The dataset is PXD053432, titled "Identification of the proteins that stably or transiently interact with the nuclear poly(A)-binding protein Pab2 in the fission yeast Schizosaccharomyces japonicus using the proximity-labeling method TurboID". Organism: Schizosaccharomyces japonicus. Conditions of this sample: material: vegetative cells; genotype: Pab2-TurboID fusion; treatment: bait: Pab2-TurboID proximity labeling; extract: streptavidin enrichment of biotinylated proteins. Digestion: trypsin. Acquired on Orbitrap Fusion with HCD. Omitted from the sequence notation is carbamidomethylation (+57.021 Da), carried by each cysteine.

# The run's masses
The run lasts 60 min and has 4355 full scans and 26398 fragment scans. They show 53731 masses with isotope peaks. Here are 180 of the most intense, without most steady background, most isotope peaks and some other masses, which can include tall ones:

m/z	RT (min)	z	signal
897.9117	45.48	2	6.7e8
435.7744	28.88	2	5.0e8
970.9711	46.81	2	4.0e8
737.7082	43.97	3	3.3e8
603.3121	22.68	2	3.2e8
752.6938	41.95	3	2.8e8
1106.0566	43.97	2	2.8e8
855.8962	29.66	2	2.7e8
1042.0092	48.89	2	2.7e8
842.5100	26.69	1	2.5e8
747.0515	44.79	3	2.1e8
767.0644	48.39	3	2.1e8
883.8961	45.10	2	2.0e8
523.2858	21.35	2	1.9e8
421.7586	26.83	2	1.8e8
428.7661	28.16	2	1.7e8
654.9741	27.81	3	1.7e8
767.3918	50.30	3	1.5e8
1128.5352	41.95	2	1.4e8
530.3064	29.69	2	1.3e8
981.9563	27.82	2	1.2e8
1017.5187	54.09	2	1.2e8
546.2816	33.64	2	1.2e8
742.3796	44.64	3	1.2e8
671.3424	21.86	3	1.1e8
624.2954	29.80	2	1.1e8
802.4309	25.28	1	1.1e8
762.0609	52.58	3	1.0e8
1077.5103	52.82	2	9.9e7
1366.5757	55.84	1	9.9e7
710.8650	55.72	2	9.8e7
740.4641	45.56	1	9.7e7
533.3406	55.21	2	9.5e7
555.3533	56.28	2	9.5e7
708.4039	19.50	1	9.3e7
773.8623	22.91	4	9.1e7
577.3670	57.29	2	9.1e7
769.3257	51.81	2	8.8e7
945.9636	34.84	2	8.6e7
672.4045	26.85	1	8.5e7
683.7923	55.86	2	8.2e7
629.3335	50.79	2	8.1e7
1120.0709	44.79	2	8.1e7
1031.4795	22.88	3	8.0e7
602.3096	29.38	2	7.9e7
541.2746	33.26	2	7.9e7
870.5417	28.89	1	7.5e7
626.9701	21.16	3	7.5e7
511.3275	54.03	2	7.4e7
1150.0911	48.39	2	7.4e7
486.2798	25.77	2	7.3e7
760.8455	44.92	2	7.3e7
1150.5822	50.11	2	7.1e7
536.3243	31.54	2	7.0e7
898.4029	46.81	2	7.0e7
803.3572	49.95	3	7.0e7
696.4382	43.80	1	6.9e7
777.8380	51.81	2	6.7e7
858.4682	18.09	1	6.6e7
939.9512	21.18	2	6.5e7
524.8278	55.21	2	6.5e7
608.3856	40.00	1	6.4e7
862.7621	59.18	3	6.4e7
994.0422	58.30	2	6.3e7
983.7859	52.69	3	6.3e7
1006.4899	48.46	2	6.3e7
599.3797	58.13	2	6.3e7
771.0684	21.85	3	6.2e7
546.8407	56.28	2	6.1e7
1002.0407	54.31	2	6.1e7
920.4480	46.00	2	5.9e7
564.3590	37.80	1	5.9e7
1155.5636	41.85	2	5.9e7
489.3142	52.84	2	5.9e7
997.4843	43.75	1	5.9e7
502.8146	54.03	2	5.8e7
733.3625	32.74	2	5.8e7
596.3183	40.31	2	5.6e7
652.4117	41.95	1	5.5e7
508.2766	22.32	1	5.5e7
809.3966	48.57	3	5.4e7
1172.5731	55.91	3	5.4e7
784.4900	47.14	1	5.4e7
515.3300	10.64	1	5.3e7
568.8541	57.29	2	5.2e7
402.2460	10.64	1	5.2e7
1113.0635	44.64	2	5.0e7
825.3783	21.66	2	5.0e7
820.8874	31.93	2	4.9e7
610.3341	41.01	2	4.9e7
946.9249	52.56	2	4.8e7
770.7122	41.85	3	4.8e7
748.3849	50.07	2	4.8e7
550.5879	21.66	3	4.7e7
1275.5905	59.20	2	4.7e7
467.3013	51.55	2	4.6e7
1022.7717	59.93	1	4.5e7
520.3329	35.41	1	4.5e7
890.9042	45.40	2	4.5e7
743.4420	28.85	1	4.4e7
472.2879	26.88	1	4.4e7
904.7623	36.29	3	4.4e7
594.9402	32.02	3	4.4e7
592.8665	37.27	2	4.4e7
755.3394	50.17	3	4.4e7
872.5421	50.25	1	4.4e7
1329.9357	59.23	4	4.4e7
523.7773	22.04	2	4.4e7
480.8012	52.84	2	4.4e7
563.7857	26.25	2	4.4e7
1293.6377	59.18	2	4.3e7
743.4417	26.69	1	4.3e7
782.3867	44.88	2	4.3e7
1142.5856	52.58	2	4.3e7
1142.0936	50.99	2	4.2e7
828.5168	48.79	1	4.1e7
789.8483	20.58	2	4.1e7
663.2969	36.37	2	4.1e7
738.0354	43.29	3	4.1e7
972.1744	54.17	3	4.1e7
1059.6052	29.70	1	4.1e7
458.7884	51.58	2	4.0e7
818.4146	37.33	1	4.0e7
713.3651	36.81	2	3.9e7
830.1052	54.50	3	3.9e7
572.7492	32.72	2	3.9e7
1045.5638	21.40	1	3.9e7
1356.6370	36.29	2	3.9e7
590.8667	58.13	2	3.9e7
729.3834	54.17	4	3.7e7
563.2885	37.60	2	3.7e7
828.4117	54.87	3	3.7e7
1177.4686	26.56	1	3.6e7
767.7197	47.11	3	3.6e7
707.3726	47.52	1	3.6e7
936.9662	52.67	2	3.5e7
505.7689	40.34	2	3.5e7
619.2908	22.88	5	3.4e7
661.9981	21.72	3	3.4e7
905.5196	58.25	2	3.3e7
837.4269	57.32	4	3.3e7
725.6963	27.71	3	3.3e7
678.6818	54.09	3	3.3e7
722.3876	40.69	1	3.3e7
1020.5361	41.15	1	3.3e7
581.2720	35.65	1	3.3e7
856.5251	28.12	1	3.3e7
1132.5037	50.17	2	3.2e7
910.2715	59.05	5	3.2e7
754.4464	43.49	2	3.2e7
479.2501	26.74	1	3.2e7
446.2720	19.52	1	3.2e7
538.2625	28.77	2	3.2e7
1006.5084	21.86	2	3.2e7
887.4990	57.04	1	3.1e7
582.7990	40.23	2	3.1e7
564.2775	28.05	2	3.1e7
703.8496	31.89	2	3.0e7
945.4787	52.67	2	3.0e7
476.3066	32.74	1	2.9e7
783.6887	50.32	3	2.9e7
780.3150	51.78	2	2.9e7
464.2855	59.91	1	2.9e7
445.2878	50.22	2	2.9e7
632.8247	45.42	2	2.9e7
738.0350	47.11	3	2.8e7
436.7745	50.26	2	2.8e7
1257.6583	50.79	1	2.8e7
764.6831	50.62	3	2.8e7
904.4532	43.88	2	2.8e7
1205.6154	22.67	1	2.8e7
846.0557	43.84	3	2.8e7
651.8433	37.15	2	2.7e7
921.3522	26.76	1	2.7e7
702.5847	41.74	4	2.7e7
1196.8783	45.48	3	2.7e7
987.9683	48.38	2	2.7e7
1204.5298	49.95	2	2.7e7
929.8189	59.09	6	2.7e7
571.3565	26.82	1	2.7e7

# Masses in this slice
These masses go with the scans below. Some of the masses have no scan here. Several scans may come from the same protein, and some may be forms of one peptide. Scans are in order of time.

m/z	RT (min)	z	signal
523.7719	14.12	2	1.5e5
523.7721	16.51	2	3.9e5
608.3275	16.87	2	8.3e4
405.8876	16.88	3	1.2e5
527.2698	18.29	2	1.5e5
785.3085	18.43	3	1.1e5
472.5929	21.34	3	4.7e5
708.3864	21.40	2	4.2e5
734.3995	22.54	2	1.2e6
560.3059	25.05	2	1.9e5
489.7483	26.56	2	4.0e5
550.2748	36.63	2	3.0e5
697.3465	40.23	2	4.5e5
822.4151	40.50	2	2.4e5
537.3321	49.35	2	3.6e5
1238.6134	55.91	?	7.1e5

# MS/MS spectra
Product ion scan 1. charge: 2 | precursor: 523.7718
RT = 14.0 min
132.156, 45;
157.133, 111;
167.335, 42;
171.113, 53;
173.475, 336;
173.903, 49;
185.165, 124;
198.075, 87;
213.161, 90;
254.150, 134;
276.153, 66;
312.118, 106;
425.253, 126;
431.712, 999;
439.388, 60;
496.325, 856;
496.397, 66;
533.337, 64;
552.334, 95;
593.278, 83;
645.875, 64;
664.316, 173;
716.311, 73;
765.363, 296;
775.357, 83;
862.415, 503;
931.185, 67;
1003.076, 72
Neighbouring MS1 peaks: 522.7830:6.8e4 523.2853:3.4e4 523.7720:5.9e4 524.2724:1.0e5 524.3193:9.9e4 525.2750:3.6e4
Potential peptides: {"ALPTATSEEK": "almost certain"}
Source protein: mRNA decapping complex catalytic subunit Dcp2 (dcp2, B6K8D2)
Fragment matches: a2 (157.133); y2 (276.153); y8++ (431.712); y5 (593.278); y6 (664.316); y7 (765.363); y8 (862.415)

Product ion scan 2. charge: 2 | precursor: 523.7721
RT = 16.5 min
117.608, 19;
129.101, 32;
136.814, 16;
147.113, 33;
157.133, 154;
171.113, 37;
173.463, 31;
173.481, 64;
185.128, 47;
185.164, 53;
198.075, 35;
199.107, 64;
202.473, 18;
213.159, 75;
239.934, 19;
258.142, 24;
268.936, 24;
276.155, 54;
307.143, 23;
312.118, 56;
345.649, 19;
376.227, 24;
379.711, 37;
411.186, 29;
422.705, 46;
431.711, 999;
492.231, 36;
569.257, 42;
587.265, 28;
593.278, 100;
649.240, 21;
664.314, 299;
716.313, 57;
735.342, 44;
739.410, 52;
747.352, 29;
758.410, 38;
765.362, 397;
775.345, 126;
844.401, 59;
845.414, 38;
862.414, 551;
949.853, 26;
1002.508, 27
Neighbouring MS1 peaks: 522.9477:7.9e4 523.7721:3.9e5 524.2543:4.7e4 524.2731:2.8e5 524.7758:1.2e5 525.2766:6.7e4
The same precursor as scan 1, but 3 min later. The peaks in common include that scan's y2, y5, y6, y7, y8 and y8++.
Potential peptides: {"ALPTATSEEK": "almost certain"}
Source protein: mRNA decapping complex catalytic subunit Dcp2 (dcp2, B6K8D2)
Fragment matches: y1-H2O (129.101); y1 (147.113); a2 (157.133); PT-CO internal (171.113); b2 (185.128); PT internal (199.107); y2-H2O (258.142); y2 (276.155); y8-H2O++ (422.705); y8++ (431.711); y4 (492.231); PTATSE internal (587.265); y5 (593.278); y6 (664.314); y7-H2O (747.352); y7 (765.362); y8-H2O (844.401); y8 (862.414)

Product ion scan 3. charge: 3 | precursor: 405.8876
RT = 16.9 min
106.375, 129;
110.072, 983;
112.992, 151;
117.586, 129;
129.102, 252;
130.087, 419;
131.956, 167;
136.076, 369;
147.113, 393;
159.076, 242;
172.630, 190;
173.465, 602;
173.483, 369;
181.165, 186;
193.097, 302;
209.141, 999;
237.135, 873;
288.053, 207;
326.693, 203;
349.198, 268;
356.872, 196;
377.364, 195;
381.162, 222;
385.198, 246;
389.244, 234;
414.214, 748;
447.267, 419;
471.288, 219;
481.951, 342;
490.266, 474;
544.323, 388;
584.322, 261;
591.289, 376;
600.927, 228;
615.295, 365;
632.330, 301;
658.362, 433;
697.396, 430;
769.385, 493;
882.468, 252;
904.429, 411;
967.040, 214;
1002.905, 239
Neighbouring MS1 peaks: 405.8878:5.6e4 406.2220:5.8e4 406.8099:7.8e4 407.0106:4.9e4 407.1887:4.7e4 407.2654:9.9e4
Potential peptides: {"HVPLHQDIEK": "almost certain"}
Source protein: Bystin family U3 and U14 snoRNA associated protein (enp1, B6JWX2)
Fragment matches: imm(H) (110.072); y1-H2O (129.102); y1-NH3 (130.087); y1 (147.113); a2 (209.141); b2 (237.135); y6++ (385.198); y3 (389.244); b7++ (414.214); b4 (447.267); y8++ (490.266); b5 (584.322); PLHQD internal (591.289); y5-NH3 (615.295); y5 (632.330); y6 (769.385); y7 (882.468)

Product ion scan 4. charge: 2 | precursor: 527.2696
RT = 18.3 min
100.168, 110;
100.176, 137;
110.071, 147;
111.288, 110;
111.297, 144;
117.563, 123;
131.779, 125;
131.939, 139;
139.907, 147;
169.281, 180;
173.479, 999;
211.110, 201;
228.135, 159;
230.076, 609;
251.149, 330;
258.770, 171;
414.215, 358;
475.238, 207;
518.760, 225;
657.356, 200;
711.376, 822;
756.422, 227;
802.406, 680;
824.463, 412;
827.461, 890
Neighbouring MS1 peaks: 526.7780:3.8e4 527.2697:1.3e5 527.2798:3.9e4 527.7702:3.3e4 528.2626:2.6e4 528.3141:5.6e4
Potential peptides: {"DNLNAELHK": "highly likely"}
Source protein: Isocitrate dehydrogenase [NADP] (idp1, B6K6M5)
Fragment matches: imm(H) (110.071); b2 (230.076); precursor-NH3++ (518.760); y6 (711.376); y7 (824.463)

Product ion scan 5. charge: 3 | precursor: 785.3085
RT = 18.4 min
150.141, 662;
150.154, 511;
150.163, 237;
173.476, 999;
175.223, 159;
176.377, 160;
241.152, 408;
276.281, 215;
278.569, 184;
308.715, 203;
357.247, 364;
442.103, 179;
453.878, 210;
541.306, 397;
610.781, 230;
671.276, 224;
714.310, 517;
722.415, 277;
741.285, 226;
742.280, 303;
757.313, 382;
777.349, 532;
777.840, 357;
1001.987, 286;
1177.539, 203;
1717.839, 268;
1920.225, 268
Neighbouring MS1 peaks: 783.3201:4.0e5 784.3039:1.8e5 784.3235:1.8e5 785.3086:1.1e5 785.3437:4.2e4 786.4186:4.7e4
Potential peptides: unidentified

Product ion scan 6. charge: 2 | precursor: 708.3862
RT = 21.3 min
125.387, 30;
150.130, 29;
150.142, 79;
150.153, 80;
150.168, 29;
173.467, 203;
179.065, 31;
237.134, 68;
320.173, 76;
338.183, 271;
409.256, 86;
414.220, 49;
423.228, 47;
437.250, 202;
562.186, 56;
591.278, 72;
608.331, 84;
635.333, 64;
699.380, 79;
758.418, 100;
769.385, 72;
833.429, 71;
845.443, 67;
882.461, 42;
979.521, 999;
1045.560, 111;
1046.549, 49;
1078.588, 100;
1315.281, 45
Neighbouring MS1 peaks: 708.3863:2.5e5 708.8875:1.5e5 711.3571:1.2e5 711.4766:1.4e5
Compared with scan 3, this peptide measures about 200.12 Da heavier. Recurring here: that scan's y6 and y7. Shifted by that mass: that scan's b2 to 437.250 (b4 here).
Potential peptides: {"LSHVPLHQDIEK": "almost certain"}
Source protein: Bystin family U3 and U14 snoRNA associated protein (enp1, B6JWX2)
Fragment matches: HV internal (237.134); b3-H2O (320.173); b3 (338.183); a4 (409.256); b4 (437.250); y10++ (608.331); b11++ (635.333); precursor-H2O++ (699.380); y6 (769.385); y7 (882.461); y8 (979.521); y9 (1078.588)

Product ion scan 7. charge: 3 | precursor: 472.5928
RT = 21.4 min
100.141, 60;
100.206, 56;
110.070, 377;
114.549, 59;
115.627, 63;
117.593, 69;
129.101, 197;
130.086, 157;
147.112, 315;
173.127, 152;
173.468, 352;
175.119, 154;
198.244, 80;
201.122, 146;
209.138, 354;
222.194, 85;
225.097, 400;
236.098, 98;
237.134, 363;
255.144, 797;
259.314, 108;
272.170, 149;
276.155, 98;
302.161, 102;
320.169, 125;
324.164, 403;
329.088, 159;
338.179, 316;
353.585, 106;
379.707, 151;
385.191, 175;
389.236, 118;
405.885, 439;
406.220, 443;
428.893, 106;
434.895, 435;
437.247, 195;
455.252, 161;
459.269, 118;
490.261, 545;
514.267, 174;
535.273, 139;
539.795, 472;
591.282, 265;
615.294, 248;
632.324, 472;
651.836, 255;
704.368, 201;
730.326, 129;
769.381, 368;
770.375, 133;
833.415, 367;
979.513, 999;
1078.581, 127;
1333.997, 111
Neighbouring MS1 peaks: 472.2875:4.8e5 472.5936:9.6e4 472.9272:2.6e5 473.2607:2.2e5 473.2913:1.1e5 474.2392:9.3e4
The same neutral mass as scan 6, in a different charge state and at about the same time. Recurring here: scan 6's b3, b4, y6, y8 and y9.
Potential peptides: {"LSHVPLHQDIEK": "almost certain"}
Source protein: Bystin family U3 and U14 snoRNA associated protein (enp1, B6JWX2)
Fragment matches: imm(H) (110.070); y1-H2O (129.101); y1-NH3 (130.086); y1 (147.112); a2 (173.127); b2 (201.122); HV-CO internal (209.138); SH internal (225.097); HV internal (237.134); y2 (276.155); b3-H2O (320.169); SHV internal (324.164); b3 (338.179); y6++ (385.191); y3 (389.236); y10+++ (405.885); y10+++ M+1 (406.220); y11+++ (434.895); b4 (437.247); y8++ (490.261); b9++ (514.267); y9++ (539.795); PLHQD internal (591.282); y5-NH3 (615.294); y5 (632.324); y11++ (651.836); PLHQDI internal (704.368); y6 (769.381); y8 (979.513); y9 (1078.581)

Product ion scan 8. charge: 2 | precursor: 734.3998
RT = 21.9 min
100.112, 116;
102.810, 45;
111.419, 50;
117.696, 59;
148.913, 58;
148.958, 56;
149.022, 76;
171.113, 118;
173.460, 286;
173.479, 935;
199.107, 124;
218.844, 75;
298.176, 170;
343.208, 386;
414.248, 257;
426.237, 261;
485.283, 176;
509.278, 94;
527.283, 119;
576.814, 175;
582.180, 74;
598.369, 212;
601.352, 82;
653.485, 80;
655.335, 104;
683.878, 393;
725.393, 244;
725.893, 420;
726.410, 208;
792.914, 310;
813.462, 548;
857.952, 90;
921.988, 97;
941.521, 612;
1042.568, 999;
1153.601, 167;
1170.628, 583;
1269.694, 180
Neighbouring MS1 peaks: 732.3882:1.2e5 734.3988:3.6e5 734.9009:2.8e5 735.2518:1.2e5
Potential peptides: {"TPVQTQSQLAAPAR": "almost certain"}
Source protein: mRNA decapping complex catalytic subunit Dcp2 (dcp2, B6K8D2)
Fragment matches: a2 (171.113); b2 (199.107); b3 (298.176); y3 (343.208); y4 (414.248); b4 (426.237); y5 (485.283); b5-H2O (509.278); b5 (527.283); y11-H2O++ (576.814); y6 (598.369); b6 (655.335); y13++ (683.878); precursor-H2O++ (725.393); precursor-NH3++ (725.893); y8 (813.462); y9 (941.521); y10 (1042.568); y11-NH3 (1153.601); y11 (1170.628); y12 (1269.694)

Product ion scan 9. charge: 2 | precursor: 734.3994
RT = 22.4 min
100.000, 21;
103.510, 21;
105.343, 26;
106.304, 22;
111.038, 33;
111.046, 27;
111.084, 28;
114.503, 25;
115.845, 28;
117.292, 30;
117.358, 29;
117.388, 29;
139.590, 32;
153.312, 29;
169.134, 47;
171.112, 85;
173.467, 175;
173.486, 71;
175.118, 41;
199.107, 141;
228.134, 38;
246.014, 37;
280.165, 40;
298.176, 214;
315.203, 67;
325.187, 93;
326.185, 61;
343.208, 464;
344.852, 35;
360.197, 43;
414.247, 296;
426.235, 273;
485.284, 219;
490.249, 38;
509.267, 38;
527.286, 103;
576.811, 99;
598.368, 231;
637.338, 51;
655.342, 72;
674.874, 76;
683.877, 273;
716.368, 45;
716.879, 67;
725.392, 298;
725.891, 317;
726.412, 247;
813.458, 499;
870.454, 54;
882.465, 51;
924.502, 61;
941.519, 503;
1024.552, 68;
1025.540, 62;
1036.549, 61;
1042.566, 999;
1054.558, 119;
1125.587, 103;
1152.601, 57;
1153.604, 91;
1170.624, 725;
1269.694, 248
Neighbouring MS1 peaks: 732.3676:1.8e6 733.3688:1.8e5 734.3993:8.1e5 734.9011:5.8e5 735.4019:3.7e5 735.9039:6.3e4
Same precursor as scan 8. The peaks in common include that scan's y5, y6, y8, y9, y10, y11, y12 and y13++.
Potential peptides: {"TPVQTQSQLAAPAR": "almost certain"}
Source protein: mRNA decapping complex catalytic subunit Dcp2 (dcp2, B6K8D2)
Fragment matches: a2 (171.112); y1 (175.118); b2 (199.107); VQ internal (228.134); b3-H2O (280.165); b3 (298.176); PVQ internal (325.187); y3-NH3 (326.185); y3 (343.208); y4 (414.247); b4 (426.235); y5 (485.284); b5-H2O (509.267); b5 (527.286); y11-H2O++ (576.811); y6 (598.368); b6-H2O (637.338); b6 (655.342); y13-H2O++ (674.874); y13++ (683.877); precursor-H2O++ (725.392); precursor-NH3++ (725.891); y8 (813.458); y9 (941.519); y10-H2O (1024.552); y10-NH3 (1025.540); b10-H2O (1036.549); y10 (1042.566); b10 (1054.558); b11 (1125.587); y11-NH3 (1153.604); y11 (1170.624); y12 (1269.694)

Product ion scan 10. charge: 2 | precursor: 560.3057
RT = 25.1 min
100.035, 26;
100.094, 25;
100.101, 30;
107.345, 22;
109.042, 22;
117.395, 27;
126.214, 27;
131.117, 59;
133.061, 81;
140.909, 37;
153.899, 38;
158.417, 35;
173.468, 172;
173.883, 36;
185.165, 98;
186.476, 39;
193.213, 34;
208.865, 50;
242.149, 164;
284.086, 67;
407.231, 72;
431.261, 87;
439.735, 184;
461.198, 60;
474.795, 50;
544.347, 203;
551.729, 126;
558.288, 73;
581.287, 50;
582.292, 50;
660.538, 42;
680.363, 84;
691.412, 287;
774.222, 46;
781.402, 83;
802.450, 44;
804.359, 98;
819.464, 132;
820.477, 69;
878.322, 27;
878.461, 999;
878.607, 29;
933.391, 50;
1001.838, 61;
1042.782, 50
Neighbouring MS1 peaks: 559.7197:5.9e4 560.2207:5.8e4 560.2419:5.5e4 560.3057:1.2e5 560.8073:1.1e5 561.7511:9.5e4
Potential peptides: {"LQPTVSSPYK": "almost certain"}
Source protein: mRNA decapping complex catalytic subunit Dcp2 (dcp2, B6K8D2)
Fragment matches: b2 (242.149); y3 (407.231); y8++ (439.735); y5 (581.287); y6 (680.363); y7 (781.402); y8 (878.461)

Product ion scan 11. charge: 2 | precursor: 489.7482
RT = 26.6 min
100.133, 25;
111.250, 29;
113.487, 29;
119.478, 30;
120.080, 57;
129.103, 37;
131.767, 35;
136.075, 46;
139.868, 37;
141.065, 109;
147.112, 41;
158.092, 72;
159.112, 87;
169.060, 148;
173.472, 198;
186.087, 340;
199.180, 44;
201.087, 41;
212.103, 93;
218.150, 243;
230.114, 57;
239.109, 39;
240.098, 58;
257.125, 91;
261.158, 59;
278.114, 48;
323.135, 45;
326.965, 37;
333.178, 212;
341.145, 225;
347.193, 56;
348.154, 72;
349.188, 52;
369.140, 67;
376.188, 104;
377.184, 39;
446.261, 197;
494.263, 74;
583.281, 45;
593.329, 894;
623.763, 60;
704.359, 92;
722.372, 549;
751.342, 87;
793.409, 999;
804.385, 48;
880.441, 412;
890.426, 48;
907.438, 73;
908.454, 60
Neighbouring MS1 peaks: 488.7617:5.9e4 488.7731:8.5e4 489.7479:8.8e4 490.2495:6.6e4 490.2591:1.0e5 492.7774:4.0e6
Potential peptides: {"ANAEFLDAK": "almost certain"}
Source protein: Bystin family U3 and U14 snoRNA associated protein (enp1, B6JWX2)
Fragment matches: imm(F) (120.080); y1-H2O (129.103); y1 (147.112); a2 (158.092); b2-NH3 (169.060); b2 (186.087); AE internal (201.087); y2 (218.150); b3-NH3 (240.098); b3 (257.125); FL internal (261.158); y3 (333.178); AEF internal (348.154); b4-NH3 (369.140); FLD internal (376.188); y4 (446.261); y5 (593.329); y6-H2O (704.359); y6 (722.372); y7 (793.409); y8-NH3 (890.426)

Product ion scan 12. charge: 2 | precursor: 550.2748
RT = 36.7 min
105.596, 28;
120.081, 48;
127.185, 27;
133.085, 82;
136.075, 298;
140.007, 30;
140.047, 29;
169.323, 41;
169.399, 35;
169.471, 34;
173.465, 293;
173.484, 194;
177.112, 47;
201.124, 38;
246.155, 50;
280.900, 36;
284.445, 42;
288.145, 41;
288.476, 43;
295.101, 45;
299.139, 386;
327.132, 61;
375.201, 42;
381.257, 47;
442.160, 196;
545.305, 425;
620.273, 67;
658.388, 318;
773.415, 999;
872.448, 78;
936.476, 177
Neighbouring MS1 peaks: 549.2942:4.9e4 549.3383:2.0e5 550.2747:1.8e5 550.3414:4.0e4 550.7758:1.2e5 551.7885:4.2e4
Potential peptides: {"YYDLGIEAR": "almost certain"}
Source protein: Isocitrate dehydrogenase [NADP] (idp1, B6K6M5)
Fragment matches: imm(Y) (136.075); y2 (246.155); a2 (299.139); b2 (327.132); y3 (375.201); b3 (442.160); y5 (545.305); y6 (658.388); y7 (773.415); y8 (936.476)

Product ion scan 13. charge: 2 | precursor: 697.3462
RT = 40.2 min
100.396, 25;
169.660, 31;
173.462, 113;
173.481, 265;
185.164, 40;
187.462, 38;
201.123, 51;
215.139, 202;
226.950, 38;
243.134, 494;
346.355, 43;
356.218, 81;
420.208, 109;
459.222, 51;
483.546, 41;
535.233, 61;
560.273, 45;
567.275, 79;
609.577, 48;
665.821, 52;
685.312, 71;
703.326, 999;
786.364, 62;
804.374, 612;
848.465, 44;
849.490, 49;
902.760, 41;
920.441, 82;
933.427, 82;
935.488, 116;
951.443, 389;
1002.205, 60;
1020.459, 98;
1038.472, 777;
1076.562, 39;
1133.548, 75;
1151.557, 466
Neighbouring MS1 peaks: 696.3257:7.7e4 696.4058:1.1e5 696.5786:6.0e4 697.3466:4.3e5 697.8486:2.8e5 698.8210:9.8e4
Potential peptides: {"LELSFTPADGSEK": "almost certain"}
Source protein: Isocitrate dehydrogenase [NADP] (idp1, B6K6M5)
Fragment matches: LS internal (201.123); a2 (215.139); b2 (243.134); b3 (356.218); y4 (420.208); y5 (535.233); y11-H2O++ (567.275); y7-H2O (685.312); y7 (703.326); y8-H2O (786.364); y8 (804.374); y9-H2O (933.427); y9 (951.443); y10-H2O (1020.459); y10 (1038.472); y11-H2O (1133.548); y11 (1151.557)

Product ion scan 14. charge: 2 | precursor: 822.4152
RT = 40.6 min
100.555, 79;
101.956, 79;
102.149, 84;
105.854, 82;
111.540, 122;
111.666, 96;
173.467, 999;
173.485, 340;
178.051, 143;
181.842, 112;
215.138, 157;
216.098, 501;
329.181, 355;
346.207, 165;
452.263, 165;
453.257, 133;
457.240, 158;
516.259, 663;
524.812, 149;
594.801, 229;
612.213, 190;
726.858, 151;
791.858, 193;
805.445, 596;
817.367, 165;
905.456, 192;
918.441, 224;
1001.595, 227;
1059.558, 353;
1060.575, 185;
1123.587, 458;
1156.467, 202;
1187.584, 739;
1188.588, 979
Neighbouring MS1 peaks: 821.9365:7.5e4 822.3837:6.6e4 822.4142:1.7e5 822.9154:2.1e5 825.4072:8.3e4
Potential peptides: {"TNLQPANFELPPM(ox)R": "highly likely"}
Source protein: mRNA decapping complex catalytic subunit Dcp2 (dcp2, B6K8D2)
Fragment matches: b2 (216.098); b3 (329.181); y4-CH4SO (452.263); b4 (457.240); y4 (516.259); y7 (905.456); y10-CH4SO (1123.587); y10 (1187.584); y10 M+1 (1188.588)

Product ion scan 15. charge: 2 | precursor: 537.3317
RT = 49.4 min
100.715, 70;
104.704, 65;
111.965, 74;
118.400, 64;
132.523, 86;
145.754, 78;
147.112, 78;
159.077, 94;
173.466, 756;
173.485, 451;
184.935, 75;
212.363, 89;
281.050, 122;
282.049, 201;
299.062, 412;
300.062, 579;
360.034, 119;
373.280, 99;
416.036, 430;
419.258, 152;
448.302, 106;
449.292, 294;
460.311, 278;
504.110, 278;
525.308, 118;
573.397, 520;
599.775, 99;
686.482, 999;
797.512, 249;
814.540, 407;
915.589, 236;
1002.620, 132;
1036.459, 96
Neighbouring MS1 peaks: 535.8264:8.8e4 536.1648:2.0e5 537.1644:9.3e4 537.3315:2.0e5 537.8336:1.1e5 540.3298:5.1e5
Potential peptides: {"ASTQLLSLLK": "almost certain"}
Source protein: mRNA decapping complex catalytic subunit Dcp2 (dcp2, B6K8D2)
Fragment matches: y1 (147.112); b2 (159.077); y3 (373.280); y8-H2O++ (449.292); y4 (460.311); y5 (573.397); y6 (686.482); y7-NH3 (797.512); y7 (814.540); y8 (915.589); y9 (1002.620)

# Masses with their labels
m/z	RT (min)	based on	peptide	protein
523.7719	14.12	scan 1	ALPTATSEEK	dcp2
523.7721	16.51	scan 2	ALPTATSEEK	dcp2
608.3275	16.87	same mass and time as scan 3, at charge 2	HVPLHQDIEK	enp1
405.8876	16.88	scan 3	HVPLHQDIEK	enp1
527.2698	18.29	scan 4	DNLNAELHK	idp1
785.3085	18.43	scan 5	unlabelled	-
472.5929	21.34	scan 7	LSHVPLHQDIEK	enp1
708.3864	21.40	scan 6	LSHVPLHQDIEK	enp1
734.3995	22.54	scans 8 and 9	TPVQTQSQLAAPAR	dcp2
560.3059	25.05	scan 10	LQPTVSSPYK	dcp2
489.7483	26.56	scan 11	ANAEFLDAK	enp1
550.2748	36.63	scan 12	YYDLGIEAR	idp1
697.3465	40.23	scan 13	LELSFTPADGSEK	idp1
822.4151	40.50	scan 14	TNLQPANFELPPM(ox)R	dcp2
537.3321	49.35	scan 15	ASTQLLSLLK	dcp2
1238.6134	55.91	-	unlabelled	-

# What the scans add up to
- Scans 1, 2, 8, 9, 10, 14 and 15: 5 peptides of mRNA decapping complex catalytic subunit Dcp2 (dcp2, B6K8D2). These scans cover residues 248-257, 279-302, 446-459 and 596-605 of its 693 residues.
- Scans 3, 6, 7 and 11: 3 peptides of Bystin family U3 and U14 snoRNA associated protein (enp1, B6JWX2). These scans cover residues 9-20 and 42-50 of its 458 residues.
- Scans 4, 12 and 13: 3 peptides of Isocitrate dehydrogenase [NADP] (idp1, B6K6M5). These scans cover residues 76-84, 187-199 and 432-440 of its 442 residues.